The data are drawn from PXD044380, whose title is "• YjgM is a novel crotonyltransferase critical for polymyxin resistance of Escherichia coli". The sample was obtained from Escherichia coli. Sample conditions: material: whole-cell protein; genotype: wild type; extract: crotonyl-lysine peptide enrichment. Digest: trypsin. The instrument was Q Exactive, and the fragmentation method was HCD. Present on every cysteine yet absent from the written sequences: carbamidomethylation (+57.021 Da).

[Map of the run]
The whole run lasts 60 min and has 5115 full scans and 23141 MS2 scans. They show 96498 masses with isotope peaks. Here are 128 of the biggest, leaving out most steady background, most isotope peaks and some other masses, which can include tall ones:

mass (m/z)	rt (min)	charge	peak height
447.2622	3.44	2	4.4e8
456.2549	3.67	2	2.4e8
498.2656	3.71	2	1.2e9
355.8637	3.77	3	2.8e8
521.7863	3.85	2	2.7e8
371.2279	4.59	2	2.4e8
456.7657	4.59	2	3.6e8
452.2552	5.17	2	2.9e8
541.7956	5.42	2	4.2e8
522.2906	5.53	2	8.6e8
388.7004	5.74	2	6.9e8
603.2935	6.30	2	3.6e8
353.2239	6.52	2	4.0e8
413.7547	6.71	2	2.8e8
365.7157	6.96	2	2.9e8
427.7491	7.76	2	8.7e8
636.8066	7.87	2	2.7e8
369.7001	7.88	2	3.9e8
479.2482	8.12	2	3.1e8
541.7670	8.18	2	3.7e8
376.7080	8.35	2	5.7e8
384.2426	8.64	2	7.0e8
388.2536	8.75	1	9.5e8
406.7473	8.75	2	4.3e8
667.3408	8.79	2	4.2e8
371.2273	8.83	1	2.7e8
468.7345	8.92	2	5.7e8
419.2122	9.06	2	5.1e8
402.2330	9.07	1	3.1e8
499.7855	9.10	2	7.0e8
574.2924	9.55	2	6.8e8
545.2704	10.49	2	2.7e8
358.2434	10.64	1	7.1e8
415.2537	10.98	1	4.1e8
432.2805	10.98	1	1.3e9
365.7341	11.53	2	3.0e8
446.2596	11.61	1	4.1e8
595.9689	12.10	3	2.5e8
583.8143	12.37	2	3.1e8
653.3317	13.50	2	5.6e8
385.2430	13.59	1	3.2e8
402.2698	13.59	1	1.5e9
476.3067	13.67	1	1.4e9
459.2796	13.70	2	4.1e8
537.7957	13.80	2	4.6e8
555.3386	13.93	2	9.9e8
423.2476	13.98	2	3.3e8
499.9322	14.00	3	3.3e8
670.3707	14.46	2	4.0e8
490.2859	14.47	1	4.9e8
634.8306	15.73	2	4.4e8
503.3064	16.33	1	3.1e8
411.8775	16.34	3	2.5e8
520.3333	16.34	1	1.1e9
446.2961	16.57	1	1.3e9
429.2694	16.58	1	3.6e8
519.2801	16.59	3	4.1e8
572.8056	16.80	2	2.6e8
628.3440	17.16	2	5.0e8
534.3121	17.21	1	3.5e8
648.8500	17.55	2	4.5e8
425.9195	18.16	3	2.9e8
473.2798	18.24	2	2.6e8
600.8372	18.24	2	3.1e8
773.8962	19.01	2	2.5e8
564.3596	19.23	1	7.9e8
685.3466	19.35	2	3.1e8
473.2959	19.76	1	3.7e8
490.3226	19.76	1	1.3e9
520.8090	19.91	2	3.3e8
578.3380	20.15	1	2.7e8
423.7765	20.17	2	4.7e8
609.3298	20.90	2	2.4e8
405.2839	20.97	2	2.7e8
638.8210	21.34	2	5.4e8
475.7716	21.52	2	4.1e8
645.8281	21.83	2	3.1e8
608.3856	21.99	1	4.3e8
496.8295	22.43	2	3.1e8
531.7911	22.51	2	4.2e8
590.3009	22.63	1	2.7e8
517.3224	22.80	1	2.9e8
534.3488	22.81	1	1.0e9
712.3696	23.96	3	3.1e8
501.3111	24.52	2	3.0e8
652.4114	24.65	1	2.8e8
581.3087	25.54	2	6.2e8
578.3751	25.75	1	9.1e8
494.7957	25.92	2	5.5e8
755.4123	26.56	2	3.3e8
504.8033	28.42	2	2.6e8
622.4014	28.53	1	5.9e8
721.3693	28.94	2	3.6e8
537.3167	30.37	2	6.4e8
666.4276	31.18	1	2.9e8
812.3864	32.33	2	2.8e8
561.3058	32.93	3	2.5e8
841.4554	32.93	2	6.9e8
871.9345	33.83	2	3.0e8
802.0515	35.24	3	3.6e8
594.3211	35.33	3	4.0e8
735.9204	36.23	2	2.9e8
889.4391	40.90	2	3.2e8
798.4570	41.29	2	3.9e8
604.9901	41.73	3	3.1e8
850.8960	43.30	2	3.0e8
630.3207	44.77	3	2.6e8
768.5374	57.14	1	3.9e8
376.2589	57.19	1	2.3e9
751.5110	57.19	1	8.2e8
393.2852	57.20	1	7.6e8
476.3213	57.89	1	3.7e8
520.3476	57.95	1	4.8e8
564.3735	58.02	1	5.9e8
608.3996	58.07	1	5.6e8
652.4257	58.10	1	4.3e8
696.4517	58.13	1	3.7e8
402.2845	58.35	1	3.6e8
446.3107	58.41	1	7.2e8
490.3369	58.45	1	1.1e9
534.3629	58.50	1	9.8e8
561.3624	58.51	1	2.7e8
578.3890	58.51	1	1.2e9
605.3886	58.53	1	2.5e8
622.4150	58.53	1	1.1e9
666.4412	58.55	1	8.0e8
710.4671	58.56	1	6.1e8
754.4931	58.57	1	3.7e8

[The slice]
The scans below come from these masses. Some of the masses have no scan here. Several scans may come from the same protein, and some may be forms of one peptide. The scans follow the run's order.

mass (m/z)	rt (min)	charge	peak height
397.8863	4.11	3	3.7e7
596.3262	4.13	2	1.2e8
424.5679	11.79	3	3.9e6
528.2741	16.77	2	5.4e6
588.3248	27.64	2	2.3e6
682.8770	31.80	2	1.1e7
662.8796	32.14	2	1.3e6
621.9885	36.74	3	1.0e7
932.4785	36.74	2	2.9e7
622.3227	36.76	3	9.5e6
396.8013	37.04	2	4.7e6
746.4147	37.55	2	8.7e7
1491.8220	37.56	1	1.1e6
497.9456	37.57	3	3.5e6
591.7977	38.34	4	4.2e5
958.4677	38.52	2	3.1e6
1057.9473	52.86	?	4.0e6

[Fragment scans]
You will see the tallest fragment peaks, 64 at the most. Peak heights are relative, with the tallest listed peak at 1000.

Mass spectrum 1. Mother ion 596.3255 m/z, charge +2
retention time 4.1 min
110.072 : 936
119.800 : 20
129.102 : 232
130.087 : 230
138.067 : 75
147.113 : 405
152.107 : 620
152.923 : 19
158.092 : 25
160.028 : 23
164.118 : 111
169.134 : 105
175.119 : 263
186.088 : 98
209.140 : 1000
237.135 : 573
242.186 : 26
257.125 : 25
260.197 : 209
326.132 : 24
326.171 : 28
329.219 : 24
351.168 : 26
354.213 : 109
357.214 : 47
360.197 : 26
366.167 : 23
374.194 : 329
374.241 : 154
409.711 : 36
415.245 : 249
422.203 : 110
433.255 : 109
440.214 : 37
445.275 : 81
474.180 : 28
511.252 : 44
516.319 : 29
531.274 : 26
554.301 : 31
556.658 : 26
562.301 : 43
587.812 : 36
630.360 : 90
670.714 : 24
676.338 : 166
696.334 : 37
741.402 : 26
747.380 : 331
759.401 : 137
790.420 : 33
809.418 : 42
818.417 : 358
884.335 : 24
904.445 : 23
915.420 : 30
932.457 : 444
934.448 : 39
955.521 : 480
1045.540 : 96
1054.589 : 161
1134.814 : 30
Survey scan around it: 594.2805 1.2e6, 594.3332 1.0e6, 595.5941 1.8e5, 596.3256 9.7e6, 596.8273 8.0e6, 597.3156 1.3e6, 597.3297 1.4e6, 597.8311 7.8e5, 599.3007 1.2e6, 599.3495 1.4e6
Putative peptide: HVK[+68.0262]ENAANIK (99%)
Identified fragments:
209.140	a(2)+
110.072	Imm-H
237.135	b(2)+
955.521	y(8)+
932.457	b(8)+
147.113	y(1)+
818.417	b(7)+
747.380	b(6)+
374.194	b(6)++
415.245	b(3)-H2O+
129.102	y(1)-H2O+
130.087	y(1)-NH3+
260.197	y(2)+
676.338	b(5)+
1054.589	y(9)+
374.241	y(3)+
759.401	y(7)+
422.203	internal-K[+68.0262]EN-H2O
433.255	b(3)+
186.088	internal-NA
1045.540	b(9)+
630.360	y(6)+
445.275	y(4)+
357.214	y(3)-NH3+
511.252	internal-K[+68.0262]ENA
562.301	b(4)+
440.214	internal-K[+68.0262]EN
587.812	precursor-NH3++
409.711	b(7)++
790.420	a(7)+
516.319	y(5)+
326.171	internal-K[+68.0262]E
242.186	y(2)-H2O+
257.125	internal-NAA
158.092	internal-NA-CO

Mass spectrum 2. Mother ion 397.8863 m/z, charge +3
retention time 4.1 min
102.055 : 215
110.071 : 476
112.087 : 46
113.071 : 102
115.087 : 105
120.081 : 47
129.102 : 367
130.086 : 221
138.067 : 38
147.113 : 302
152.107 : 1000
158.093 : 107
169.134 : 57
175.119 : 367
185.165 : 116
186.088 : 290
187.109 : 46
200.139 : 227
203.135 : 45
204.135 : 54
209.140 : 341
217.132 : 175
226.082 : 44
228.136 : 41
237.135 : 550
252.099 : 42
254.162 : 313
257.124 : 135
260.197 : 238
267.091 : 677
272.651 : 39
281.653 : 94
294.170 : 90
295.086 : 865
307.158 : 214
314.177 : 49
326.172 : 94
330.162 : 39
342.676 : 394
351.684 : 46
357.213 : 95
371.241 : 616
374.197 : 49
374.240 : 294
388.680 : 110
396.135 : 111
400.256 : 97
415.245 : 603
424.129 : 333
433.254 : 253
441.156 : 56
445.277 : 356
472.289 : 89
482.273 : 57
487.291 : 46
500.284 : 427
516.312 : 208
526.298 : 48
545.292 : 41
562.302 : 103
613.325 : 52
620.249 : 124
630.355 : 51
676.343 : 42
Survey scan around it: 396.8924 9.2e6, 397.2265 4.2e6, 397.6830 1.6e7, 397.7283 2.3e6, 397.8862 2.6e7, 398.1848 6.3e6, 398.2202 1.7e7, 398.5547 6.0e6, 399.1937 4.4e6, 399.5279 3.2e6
The same neutral mass as scan 1, at another charge and at about the same time. The peaks in common include scan 1's b(5)+, b(6)++, y(1)+, y(2)+, y(3)+, y(4)+, y(5)+ and y(6)+.
Putative peptide: HVK[+68.0262]ENAANIK (99%)
Identified fragments:
415.245	b(3)-H2O+
237.135	b(2)+
110.071	Imm-H
129.102	y(1)-H2O+
445.277	y(4)+
209.140	a(2)+
147.113	y(1)+
374.240	y(3)+
433.254	b(3)+
260.197	y(2)+
130.086	y(1)-NH3+
102.055	Imm-E
516.312	y(5)+
217.132	b(3)++
257.124	internal-NAA
562.302	b(4)+
357.213	y(3)-NH3+
281.653	b(4)++
613.325	y(6)-NH3+
630.355	y(6)+
374.197	b(6)++
676.343	b(5)+
272.651	b(4)-H2O++
330.162	b(5)-NH3++

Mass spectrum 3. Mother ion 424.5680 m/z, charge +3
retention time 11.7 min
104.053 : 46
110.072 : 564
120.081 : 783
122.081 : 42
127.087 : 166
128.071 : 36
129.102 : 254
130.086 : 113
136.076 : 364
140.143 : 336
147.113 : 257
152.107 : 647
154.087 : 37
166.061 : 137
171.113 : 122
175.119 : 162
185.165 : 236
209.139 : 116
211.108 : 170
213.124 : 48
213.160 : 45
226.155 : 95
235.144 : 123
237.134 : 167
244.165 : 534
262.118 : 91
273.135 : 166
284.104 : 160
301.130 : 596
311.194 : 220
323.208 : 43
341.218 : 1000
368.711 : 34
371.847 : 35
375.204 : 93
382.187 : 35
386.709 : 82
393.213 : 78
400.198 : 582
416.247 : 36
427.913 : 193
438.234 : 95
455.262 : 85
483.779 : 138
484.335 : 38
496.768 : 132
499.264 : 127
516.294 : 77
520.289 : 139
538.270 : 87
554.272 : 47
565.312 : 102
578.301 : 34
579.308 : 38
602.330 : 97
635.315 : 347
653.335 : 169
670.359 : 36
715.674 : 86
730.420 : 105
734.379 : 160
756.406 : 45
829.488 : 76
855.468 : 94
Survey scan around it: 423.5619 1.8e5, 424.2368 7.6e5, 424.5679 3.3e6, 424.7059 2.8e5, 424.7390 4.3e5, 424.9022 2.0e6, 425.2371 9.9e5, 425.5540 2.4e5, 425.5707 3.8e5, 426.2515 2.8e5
Putative peptide: unidentified

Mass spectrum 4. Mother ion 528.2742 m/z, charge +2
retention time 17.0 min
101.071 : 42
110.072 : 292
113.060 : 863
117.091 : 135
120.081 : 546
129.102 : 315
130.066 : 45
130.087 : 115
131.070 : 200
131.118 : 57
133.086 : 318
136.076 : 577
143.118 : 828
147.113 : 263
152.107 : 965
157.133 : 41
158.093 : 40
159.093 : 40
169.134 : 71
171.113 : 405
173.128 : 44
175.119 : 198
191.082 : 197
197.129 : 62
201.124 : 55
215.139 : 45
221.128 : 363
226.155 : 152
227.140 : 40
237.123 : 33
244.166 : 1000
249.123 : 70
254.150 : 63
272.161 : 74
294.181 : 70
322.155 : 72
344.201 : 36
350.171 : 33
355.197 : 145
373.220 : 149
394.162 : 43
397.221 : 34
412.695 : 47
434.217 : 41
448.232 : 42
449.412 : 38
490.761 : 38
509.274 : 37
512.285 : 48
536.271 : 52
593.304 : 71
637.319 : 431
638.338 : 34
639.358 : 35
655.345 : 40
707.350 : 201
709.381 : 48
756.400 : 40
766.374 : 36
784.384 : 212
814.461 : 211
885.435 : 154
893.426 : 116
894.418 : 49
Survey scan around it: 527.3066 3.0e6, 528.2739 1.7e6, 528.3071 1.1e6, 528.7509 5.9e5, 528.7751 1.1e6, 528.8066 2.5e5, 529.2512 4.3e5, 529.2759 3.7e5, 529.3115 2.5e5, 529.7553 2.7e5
Putative peptide: GLTFTYEPK (99%)
Identified fragments:
244.166	y(2)+
143.118	a(2)+
136.076	Imm-Y
120.081	Imm-F
637.319	y(5)+
171.113	b(2)+
221.128	internal-TF-CO
129.102	y(1)-H2O+
147.113	y(1)+
784.384	y(6)+
885.435	y(7)+
226.155	y(2)-H2O+
355.197	y(3)-H2O+
130.087	y(1)-NH3+
272.161	b(3)+
249.123	internal-TF
254.150	b(3)-H2O+
197.129	internal-LT-H2O
536.271	y(4)+
215.139	internal-LT
394.162	internal-TYE
434.217	y(7)-H2O++
227.140	y(2)-NH3+
490.761	y(8)-H2O++
766.374	y(6)-H2O+
350.171	internal-TFT

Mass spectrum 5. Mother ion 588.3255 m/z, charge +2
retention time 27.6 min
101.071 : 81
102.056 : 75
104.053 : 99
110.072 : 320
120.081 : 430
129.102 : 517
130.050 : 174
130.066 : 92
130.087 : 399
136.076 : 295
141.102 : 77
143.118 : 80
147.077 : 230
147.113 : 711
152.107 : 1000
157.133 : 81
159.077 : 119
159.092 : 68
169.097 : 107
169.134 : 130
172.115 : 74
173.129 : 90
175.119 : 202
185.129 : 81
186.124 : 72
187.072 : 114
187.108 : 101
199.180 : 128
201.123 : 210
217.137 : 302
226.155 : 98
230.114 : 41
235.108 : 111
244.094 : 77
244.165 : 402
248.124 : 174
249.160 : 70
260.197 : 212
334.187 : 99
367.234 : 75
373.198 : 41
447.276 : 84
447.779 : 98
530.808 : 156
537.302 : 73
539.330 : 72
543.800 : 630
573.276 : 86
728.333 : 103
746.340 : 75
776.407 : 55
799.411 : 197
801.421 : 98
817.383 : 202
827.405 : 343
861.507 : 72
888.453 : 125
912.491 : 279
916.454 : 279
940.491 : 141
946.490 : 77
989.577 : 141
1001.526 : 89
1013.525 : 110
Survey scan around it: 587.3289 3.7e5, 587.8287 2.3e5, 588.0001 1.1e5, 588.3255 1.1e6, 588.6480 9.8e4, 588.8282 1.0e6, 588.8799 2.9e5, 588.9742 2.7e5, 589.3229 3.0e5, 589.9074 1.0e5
Putative peptide: unidentified

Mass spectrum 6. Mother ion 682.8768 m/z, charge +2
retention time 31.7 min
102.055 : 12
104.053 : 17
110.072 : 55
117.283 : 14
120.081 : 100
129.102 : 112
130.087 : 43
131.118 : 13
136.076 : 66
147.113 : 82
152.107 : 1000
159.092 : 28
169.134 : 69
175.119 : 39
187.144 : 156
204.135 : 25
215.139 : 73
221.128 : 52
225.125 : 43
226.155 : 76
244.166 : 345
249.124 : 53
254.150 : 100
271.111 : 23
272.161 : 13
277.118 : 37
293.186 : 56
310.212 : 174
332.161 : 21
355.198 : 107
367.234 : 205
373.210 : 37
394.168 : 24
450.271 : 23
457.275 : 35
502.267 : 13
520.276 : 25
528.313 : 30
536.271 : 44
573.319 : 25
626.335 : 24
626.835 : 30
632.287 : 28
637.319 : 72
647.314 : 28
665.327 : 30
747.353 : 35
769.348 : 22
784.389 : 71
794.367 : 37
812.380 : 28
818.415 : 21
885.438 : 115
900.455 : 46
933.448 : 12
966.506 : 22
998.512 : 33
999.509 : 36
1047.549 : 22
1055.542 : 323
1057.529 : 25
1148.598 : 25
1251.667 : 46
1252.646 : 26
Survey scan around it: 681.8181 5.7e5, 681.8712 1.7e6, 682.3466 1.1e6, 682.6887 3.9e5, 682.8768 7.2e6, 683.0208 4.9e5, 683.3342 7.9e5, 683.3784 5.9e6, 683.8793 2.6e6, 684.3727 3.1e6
Compared with scan 4, the neutral mass is about 309.21 Da heavier. Recurring here: that scan's y(1)+, y(2)+, y(4)+, y(5)+, y(6)+ and y(7)+.
Putative peptide: IK[+68.0262]GLTFTYEPK (90%)
Identified fragments:
244.166	y(2)+
1055.542	y(9)+
367.234	b(3)+
310.212	b(2)+
187.144	internal-LT-CO
885.438	y(7)+
129.102	y(1)-H2O+
355.198	y(3)-H2O+
254.150	internal-K[+68.0262]G
120.081	Imm-F
147.113	y(1)+
226.155	y(2)-H2O+
215.139	internal-LT
637.319	y(5)+
784.389	y(6)+
136.076	Imm-Y
293.186	b(2)-NH3+
249.124	internal-TF
221.128	internal-TF-CO
1251.667	y(10)+
536.271	y(4)+
130.087	y(1)-NH3+
373.210	y(3)+
999.509	y(8)+ isotope
998.512	y(8)+
626.835	y(10)++ isotope
626.335	y(10)++
272.161	internal-GLT
102.055	Imm-E

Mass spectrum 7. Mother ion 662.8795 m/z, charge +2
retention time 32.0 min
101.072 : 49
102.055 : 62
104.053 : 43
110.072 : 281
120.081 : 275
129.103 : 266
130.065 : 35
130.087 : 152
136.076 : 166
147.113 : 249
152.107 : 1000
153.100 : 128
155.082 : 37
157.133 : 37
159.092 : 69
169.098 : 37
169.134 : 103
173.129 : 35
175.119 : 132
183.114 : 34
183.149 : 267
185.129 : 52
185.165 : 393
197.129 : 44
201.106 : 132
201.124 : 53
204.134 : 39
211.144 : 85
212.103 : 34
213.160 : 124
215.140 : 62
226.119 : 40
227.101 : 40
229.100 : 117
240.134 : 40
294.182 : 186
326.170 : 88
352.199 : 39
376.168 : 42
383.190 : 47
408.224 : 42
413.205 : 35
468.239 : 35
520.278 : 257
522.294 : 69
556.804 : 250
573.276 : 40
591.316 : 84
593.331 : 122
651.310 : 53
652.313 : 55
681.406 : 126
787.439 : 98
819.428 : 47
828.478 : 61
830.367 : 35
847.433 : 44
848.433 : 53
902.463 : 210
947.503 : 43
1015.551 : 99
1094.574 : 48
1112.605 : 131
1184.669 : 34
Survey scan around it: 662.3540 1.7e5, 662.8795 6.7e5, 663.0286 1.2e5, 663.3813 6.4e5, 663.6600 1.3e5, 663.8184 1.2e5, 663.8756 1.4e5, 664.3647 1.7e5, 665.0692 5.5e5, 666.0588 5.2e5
Putative peptide: VIPLDK[+68.0262]APEFK (99%)
Identified fragments:
185.165	a(2)+
120.081	Imm-F
129.103	y(1)-H2O+
520.278	y(4)+
556.804	y(9)++
147.113	y(1)+
902.463	y(7)+
294.182	y(2)+
130.087	y(1)-NH3+
1112.605	y(9)+
213.160	b(2)+
593.331	internal-PLDK[+68.0262]A
1015.551	y(8)+
787.439	y(6)+
326.170	internal-PLD
591.316	y(5)+
522.294	internal-PLDK[+68.0262]
102.055	Imm-E
383.190	internal-DK[+68.0262]A

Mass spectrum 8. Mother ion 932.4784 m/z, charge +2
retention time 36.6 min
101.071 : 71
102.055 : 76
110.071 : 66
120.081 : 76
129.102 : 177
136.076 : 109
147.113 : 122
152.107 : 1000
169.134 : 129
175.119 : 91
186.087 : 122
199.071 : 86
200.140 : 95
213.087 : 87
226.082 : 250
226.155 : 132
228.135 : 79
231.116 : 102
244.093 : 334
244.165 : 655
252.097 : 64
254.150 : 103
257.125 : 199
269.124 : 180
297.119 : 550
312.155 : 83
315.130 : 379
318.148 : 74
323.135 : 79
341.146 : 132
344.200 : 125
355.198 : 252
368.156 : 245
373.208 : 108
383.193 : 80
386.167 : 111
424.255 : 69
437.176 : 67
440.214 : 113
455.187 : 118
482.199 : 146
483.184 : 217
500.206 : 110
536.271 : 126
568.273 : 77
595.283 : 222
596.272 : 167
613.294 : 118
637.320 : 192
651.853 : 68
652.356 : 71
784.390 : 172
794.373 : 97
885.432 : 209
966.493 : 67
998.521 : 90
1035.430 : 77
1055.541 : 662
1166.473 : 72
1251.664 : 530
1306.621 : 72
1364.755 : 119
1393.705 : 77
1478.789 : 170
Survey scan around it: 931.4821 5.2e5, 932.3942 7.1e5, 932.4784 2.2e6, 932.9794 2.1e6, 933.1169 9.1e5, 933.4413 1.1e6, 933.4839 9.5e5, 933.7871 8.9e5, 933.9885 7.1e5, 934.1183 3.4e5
Compared with scan 6, the neutral mass is about 499.20 Da heavier. Recurring here: scan 6's y(3)+, y(4)+, y(5)+, y(6)+, y(7)+, y(8)+, y(9)+ and y(10)+.
Putative peptide: ENAANIK[+68.0262]GLTFTYEPK (99%)
Identified fragments:
1055.541	y(9)+
244.165	y(2)+
297.119	b(3)-H2O+
1251.664	y(10)+
315.130	b(3)+
244.093	b(2)+
355.198	y(3)-H2O+
226.082	b(2)-H2O+
368.156	b(4)-H2O+
595.283	b(6)-H2O+
483.184	b(5)-NH3+
885.432	y(7)+
257.125	internal-NAA
637.320	y(5)+
129.102	y(1)-H2O+
784.390	y(6)+
1478.789	y(12)+
596.272	b(6)-NH3+
482.199	b(5)-H2O+
226.155	y(2)-H2O+
536.271	y(4)+
147.113	y(1)+
186.087	internal-NA
1364.755	y(11)+
613.294	b(6)+
386.167	b(4)+
500.206	b(5)+
136.076	Imm-Y
373.208	y(3)+
254.150	internal-K[+68.0262]G
200.140	internal-NI-CO
998.521	y(8)+
228.135	internal-NI
120.081	Imm-F
102.055	a(1)+
424.255	internal-NIK[+68.0262]

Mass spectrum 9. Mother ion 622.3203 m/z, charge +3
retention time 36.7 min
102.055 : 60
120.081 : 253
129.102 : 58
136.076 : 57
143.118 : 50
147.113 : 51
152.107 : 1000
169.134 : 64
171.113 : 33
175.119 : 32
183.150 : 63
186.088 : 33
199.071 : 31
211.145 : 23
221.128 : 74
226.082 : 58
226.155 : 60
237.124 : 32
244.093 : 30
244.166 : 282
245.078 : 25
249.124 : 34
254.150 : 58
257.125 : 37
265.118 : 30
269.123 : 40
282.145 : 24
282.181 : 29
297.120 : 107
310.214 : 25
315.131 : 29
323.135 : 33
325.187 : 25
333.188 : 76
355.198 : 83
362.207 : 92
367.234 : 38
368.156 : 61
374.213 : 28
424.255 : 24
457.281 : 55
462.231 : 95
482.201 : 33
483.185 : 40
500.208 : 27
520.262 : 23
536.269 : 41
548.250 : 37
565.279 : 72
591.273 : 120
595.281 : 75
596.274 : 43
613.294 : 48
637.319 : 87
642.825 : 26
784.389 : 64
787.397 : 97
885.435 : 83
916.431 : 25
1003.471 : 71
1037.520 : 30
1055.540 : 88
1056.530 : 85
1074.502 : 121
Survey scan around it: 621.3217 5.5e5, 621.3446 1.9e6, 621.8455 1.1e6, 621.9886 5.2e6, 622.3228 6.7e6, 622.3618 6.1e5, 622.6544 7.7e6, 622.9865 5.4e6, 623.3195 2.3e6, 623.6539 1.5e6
Putative peptide: ENAANIK[+68.0262]GLTFTYEPK selected as M+1 (90%)
Identified fragments:
244.166	y(2)+
120.081	Imm-F
297.120	b(3)-H2O+
362.207	internal-LTF
1055.540	y(9)+
637.319	y(5)+
355.198	y(3)-H2O+
885.435	y(7)+
595.281	b(6)-H2O+
784.389	y(6)+
368.156	b(4)-H2O+
102.055	a(1)+
226.155	y(2)-H2O+
129.102	y(1)-H2O+
226.082	b(2)-H2O+
136.076	Imm-Y
147.113	y(1)+
613.294	b(6)+
596.274	b(6)-NH3+
536.269	y(4)+
483.185	b(5)-NH3+
367.234	internal-IK[+68.0262]G
257.125	internal-NAA
482.201	b(5)-H2O+
244.093	b(2)+
315.131	b(3)+
500.208	b(5)+
424.255	internal-NIK[+68.0262]

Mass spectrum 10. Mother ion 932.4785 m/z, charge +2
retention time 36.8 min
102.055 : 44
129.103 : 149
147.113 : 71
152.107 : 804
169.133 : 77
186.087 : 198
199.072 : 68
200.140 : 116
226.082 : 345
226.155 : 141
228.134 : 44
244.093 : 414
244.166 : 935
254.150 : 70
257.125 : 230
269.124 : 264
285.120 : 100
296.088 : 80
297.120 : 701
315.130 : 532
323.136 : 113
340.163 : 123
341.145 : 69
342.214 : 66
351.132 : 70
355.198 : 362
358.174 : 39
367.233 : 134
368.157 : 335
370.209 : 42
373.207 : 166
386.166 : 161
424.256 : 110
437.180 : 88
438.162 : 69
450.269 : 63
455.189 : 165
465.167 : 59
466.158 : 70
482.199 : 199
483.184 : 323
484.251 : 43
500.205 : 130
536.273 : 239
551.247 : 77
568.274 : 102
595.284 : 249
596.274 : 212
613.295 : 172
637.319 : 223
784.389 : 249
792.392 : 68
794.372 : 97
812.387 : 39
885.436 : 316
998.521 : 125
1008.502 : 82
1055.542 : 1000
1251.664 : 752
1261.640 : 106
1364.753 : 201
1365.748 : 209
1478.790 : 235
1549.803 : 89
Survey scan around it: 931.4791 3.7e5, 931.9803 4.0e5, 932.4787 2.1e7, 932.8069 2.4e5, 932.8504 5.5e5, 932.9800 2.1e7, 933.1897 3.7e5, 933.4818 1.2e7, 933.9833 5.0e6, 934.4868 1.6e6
The same precursor as scan 8 and at about the same time. The peaks in common include that scan's y(5)+, y(6)+, y(7)+, y(8)+, y(9)+, y(10)+, y(11)+ and y(12)+.
Putative peptide: ENAANIK[+68.0262]GLTFTYEPK (99%)
Identified fragments:
1055.542	y(9)+
244.166	y(2)+
1251.664	y(10)+
297.120	b(3)-H2O+
315.130	b(3)+
244.093	b(2)+
355.198	y(3)-H2O+
226.082	b(2)-H2O+
368.157	b(4)-H2O+
483.184	b(5)-NH3+
885.436	y(7)+
595.284	b(6)-H2O+
784.389	y(6)+
536.273	y(4)+
1478.790	y(12)+
257.125	internal-NAA
637.319	y(5)+
596.274	b(6)-NH3+
1365.748	y(11)+ isotope
1364.753	y(11)+
482.199	b(5)-H2O+
186.087	internal-NA
613.295	b(6)+
373.207	y(3)+
386.166	b(4)+
129.103	y(1)-H2O+
226.155	y(2)-H2O+
367.233	internal-IK[+68.0262]G
998.521	y(8)+
200.140	internal-NI-CO
424.256	internal-NIK[+68.0262]
147.113	y(1)+
254.150	internal-K[+68.0262]G
792.392	b(7)-NH3+
102.055	a(1)+
228.134	internal-NI
370.209	internal-AANI
358.174	a(4)+

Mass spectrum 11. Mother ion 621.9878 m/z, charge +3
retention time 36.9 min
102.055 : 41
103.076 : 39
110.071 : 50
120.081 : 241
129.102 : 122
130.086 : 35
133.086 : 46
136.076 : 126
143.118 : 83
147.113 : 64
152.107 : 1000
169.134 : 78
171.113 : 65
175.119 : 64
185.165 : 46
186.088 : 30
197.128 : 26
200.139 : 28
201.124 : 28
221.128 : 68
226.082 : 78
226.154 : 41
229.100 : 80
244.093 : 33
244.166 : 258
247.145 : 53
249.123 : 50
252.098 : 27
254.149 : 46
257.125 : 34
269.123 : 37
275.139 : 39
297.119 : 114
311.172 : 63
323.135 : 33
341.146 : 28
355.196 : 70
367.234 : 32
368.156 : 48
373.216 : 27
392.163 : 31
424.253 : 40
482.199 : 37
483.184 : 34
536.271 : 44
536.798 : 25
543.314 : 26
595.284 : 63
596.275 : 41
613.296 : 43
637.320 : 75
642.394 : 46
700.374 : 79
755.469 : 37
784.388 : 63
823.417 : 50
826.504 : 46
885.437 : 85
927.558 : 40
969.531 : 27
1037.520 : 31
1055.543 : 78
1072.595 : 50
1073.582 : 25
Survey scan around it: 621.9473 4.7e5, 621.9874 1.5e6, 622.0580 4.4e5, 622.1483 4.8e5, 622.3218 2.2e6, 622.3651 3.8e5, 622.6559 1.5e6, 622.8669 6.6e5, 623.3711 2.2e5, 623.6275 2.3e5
The same neutral mass as scan 8, at another charge and at about the same time. The peaks in common include scan 8's b(6)+, y(1)+, y(2)+, y(4)+, y(5)+, y(6)+, y(7)+ and y(9)+.
Putative peptide: ENAANIK[+68.0262]GLTFTYEPK (99%)
Identified fragments:
244.166	y(2)+
120.081	Imm-F
136.076	Imm-Y
129.102	y(1)-H2O+
297.119	b(3)-H2O+
885.437	y(7)+
1055.543	y(9)+
226.082	b(2)-H2O+
637.320	y(5)+
355.196	y(3)-H2O+
147.113	y(1)+
784.388	y(6)+
595.284	b(6)-H2O+
368.156	b(4)-H2O+
536.271	y(4)+
613.296	b(6)+
226.154	y(2)-H2O+
102.055	a(1)+
424.253	internal-NIK[+68.0262]
482.199	b(5)-H2O+
130.086	y(1)-NH3+
257.125	internal-NAA
483.184	b(5)-NH3+
244.093	b(2)+
367.234	internal-IK[+68.0262]G

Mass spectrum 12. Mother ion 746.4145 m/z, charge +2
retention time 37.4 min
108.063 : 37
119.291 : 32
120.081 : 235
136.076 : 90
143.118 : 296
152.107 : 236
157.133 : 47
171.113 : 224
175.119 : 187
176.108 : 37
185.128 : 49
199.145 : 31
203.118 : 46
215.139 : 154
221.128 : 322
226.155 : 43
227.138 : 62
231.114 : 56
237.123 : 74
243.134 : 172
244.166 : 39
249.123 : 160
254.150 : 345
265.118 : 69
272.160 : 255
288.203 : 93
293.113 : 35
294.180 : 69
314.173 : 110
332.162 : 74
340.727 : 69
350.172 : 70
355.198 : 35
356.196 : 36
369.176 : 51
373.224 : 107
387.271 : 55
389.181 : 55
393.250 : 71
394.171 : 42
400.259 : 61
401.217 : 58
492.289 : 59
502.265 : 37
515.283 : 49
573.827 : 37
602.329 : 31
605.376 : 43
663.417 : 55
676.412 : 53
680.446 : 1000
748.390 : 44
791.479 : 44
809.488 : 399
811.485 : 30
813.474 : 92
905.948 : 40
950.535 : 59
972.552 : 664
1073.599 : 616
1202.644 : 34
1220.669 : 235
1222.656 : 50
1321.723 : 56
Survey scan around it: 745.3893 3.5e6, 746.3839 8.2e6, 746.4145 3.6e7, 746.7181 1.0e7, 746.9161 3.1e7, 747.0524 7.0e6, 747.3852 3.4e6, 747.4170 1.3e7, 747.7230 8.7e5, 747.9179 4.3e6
Relative to scan 4, the neutral mass is about 436.28 Da heavier. Shared peaks include scan 4's b(2)+ and b(3)+. Shifted by that mass: that scan's y(2)+ to 680.446 (y(5)+ here), y(4)+ to 972.552 (y(7)+ here), y(5)+ to 1073.599 (y(8)+ here), y(6)+ to 1220.669 (y(9)+ here), y(7)+ to 1321.723 (y(10)+ here).
Putative peptide: GLTFTYEPK[+68.0262]VLR (99%)
Identified fragments:
680.446	y(5)+
972.552	y(7)+
1073.599	y(8)+
809.488	y(6)+
254.150	b(3)-H2O+
221.128	internal-TF-CO
143.118	a(2)+
272.160	b(3)+
120.081	Imm-F
1220.669	y(9)+
171.113	b(2)+
175.119	y(1)+
249.123	internal-TF
215.139	internal-LT
288.203	y(2)+
136.076	Imm-Y
332.162	internal-TFT-H2O
237.123	internal-TY-CO
393.250	internal-PK[+68.0262]V
350.172	internal-TFT
265.118	internal-TY
294.180	internal-PK[+68.0262]
401.217	b(4)-H2O+
1321.723	y(10)+
231.114	internal-TF-H2O
663.417	y(5)-NH3+
387.271	y(3)+
791.479	y(6)-H2O+
244.166	a(3)+
502.265	b(5)-H2O+
293.113	internal-YE
602.329	y(9)-NH3++

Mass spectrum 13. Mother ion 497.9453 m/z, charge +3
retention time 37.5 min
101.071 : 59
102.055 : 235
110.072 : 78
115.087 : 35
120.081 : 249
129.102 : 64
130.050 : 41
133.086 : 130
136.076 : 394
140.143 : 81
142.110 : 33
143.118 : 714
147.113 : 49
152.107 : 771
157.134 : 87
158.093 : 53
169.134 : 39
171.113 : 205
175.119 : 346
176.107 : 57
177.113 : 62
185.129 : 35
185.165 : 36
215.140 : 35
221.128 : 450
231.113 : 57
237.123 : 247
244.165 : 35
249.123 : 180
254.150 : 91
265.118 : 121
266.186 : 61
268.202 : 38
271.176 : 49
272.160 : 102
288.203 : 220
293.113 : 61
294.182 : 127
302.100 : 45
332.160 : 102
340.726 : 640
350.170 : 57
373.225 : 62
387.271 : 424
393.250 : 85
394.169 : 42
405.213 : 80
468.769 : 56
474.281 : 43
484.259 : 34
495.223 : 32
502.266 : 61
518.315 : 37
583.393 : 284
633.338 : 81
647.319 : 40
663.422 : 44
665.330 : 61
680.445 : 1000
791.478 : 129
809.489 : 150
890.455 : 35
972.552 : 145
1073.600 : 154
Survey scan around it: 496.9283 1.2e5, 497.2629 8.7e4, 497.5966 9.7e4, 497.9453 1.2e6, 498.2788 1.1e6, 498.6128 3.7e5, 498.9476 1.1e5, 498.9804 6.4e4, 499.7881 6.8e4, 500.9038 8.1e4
Same neutral mass as scan 12, in a different charge state and at about the same time. Shared peaks include scan 12's b(3)+, y(1)+, y(2)+, y(3)+, y(5)+, y(6)+, y(7)+ and y(8)+.
Putative peptide: GLTFTYEPK[+68.0262]VLR (99%)
Identified fragments:
680.445	y(5)+
143.118	a(2)+
340.726	y(5)++
221.128	internal-TF-CO
387.271	y(3)+
136.076	Imm-Y
175.119	y(1)+
583.393	y(4)+
120.081	Imm-F
237.123	internal-TY-CO
102.055	Imm-E
288.203	y(2)+
171.113	b(2)+
249.123	internal-TF
1073.600	y(8)+
809.489	y(6)+
972.552	y(7)+
791.478	y(6)-H2O+
294.182	internal-PK[+68.0262]
265.118	internal-TY
272.160	b(3)+
332.160	internal-TFT-H2O
254.150	b(3)-H2O+
393.250	internal-PK[+68.0262]V
502.266	b(5)-H2O+
293.113	internal-YE
266.186	internal-PK[+68.0262]-CO
665.330	b(6)-H2O+
231.113	internal-TF-H2O
350.170	internal-TFT
158.093	y(1)-NH3+
271.176	y(2)-NH3+
663.422	y(5)-NH3+
215.140	internal-LT
244.165	a(3)+

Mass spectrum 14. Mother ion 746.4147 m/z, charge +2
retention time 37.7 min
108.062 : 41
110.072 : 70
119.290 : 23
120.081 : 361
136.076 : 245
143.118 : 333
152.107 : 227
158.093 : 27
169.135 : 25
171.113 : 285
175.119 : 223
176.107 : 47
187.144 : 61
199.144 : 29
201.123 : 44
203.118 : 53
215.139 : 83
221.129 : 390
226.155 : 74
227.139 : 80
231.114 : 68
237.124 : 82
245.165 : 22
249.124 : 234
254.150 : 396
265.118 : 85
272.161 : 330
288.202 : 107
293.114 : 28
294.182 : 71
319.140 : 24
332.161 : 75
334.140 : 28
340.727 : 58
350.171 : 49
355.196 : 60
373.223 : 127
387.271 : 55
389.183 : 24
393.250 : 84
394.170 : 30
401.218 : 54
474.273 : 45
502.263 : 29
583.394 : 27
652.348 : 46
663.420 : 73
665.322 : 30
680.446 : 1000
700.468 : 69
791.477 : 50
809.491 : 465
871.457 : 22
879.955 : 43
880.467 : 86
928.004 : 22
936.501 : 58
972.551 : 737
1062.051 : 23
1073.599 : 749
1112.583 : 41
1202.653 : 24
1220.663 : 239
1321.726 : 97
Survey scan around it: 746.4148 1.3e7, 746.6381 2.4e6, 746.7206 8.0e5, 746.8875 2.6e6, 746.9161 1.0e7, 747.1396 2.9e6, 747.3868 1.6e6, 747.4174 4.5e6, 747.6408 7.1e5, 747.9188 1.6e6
The same precursor as scan 12 and at about the same time. Shared peaks include that scan's y(2)+, y(3)+, y(5)+, y(6)+, y(7)+, y(8)+, y(9)+ and y(10)+.
Putative peptide: GLTFTYEPK[+68.0262]VLR (99%)
Identified fragments:
680.446	y(5)+
1073.599	y(8)+
972.551	y(7)+
809.491	y(6)+
254.150	b(3)-H2O+
221.129	internal-TF-CO
120.081	Imm-F
143.118	a(2)+
272.161	b(3)+
171.113	b(2)+
136.076	Imm-Y
1220.663	y(9)+
249.124	internal-TF
175.119	y(1)+
288.202	y(2)+
1321.726	y(10)+
265.118	internal-TY
393.250	internal-PK[+68.0262]V
215.139	internal-LT
237.124	internal-TY-CO
332.161	internal-TFT-H2O
663.420	y(5)-NH3+
294.182	internal-PK[+68.0262]
231.114	internal-TF-H2O
187.144	internal-LT-CO
387.271	y(3)+
401.218	b(4)-H2O+
791.477	y(6)-H2O+
350.171	internal-TFT
502.263	b(5)-H2O+
293.114	internal-YE
158.093	y(1)-NH3+
583.394	y(4)+
1202.653	y(9)-H2O+

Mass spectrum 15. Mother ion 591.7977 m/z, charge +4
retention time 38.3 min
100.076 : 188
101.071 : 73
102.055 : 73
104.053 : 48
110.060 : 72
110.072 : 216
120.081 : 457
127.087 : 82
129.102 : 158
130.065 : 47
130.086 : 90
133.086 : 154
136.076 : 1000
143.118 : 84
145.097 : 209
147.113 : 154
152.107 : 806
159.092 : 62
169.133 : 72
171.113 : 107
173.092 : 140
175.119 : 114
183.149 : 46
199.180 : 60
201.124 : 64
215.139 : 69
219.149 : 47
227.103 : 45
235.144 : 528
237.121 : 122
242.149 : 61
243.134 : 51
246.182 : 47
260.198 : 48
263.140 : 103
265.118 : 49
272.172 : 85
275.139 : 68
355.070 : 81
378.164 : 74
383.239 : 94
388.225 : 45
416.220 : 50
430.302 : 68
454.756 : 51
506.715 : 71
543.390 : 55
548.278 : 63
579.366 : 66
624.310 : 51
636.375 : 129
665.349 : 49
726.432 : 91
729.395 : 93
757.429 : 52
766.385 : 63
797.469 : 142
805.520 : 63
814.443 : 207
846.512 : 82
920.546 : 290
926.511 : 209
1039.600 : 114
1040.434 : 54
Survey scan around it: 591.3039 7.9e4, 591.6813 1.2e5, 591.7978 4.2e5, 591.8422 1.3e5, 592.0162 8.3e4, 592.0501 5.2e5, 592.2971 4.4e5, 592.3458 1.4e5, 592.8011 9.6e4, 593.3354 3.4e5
Putative peptide: ATYTQTHM[+15.9949]DFIIEAFK[+68.0262]HVK (99%)
Identified fragments:
136.076	Imm-Y
120.081	Imm-F
110.072	Imm-H
926.511	y(7)+
145.097	a(2)+
129.102	y(1)-H2O+
147.113	y(1)+
797.469	y(6)+
173.092	b(2)+
1039.600	y(8)+
383.239	y(3)+
726.432	y(5)+
130.086	y(1)-NH3+
102.055	Imm-E
101.071	Imm-Q
579.366	y(4)+
454.756	y(7)-H2O++
104.053	Imm-M
246.182	y(2)+
Probably mixed in: YVDYVLGILK (2+), giving y(2)+ 260.198, b(2)+ 263.140, b(3)+ 378.164, y(4)+ 430.302, y(5)+ 543.390, y(7)+ 805.520, y(8)+ 920.546

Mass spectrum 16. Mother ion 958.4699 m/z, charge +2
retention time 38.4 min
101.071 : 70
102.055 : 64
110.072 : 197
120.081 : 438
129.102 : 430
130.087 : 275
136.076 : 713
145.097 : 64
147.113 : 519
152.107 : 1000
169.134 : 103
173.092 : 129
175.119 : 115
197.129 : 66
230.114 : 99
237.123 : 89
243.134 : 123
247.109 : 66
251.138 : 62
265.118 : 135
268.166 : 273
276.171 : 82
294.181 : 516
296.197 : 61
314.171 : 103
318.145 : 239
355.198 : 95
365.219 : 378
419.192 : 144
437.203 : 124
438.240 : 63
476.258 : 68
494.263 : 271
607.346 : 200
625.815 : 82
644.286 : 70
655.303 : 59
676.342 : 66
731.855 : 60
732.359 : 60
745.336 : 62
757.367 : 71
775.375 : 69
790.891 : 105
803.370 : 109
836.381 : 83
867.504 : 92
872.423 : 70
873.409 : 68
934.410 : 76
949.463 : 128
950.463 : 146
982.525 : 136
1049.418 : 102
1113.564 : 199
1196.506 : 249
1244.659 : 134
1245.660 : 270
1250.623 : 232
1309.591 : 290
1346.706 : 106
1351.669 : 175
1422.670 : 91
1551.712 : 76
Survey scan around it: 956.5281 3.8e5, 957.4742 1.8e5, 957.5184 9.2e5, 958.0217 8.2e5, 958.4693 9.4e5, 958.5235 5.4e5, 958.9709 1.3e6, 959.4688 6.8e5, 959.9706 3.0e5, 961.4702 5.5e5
Putative peptide: ATYTQTHMDFIIEAFK (99%)
Identified fragments:
136.076	Imm-Y
147.113	y(1)+
294.181	y(2)+
120.081	Imm-F
129.102	y(1)-H2O+
365.219	y(3)+
1309.591	b(11)+
130.087	y(1)-NH3+
494.263	y(4)+
1196.506	b(10)+
318.145	b(3)-H2O+
1250.623	y(10)+
607.346	y(5)+
1113.564	y(9)+
110.072	Imm-H
1351.669	y(11)+
419.192	b(4)-H2O+
982.525	y(8)+
265.118	internal-TY
173.092	b(2)+
949.463	precursor-H2O++
437.203	b(4)+
243.134	internal-IE
803.370	b(7)+
790.891	y(13)++
314.171	internal-IEA
230.114	internal-TQ
867.504	y(7)+
1422.670	b(12)+
237.123	internal-TY-CO
276.171	y(2)-H2O+
625.815	y(10)++
1551.712	b(13)+
934.410	b(8)+
872.423	y(14)++
101.071	Imm-Q
775.375	a(7)+
676.342	y(11)++
247.109	internal-TY-H2O
102.055	Imm-E
145.097	a(2)+
732.359	y(12)-NH3++ isotope
731.855	y(12)-NH3++
655.303	b(11)++

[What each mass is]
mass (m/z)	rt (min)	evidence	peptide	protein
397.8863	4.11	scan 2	HVK[+68.0262]ENAANIK	tnaA
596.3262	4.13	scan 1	HVK[+68.0262]ENAANIK	tnaA
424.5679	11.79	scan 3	unknown	-
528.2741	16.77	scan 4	GLTFTYEPK	tnaA
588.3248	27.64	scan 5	unknown	-
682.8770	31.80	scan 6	IK[+68.0262]GLTFTYEPK	tnaA
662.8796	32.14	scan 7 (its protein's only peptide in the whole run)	VIPLDK[+68.0262]APEFK	alsB (rests on one peptide)
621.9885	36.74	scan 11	ENAANIK[+68.0262]GLTFTYEPK	tnaA
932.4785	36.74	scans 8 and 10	ENAANIK[+68.0262]GLTFTYEPK	tnaA
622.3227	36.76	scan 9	ENAANIK[+68.0262]GLTFTYEPK selected as M+1	tnaA
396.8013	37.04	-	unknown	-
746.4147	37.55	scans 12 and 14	GLTFTYEPK[+68.0262]VLR	tnaA
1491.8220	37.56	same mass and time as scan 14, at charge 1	GLTFTYEPK[+68.0262]VLR	tnaA
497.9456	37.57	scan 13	GLTFTYEPK[+68.0262]VLR	tnaA
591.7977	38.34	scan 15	ATYTQTHM[+15.9949]DFIIEAFK[+68.0262]HVK	tnaA
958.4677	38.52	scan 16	ATYTQTHMDFIIEAFK	tnaA
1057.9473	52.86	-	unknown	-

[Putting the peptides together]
- Scans 1, 2, 4, 6, 8, 9, 10, 11, 12, 13, 14, 15 and 16: 7 peptides of Tryptophanase (tnaA, P0A853). These scans cover residues 425-462 of its 471 residues.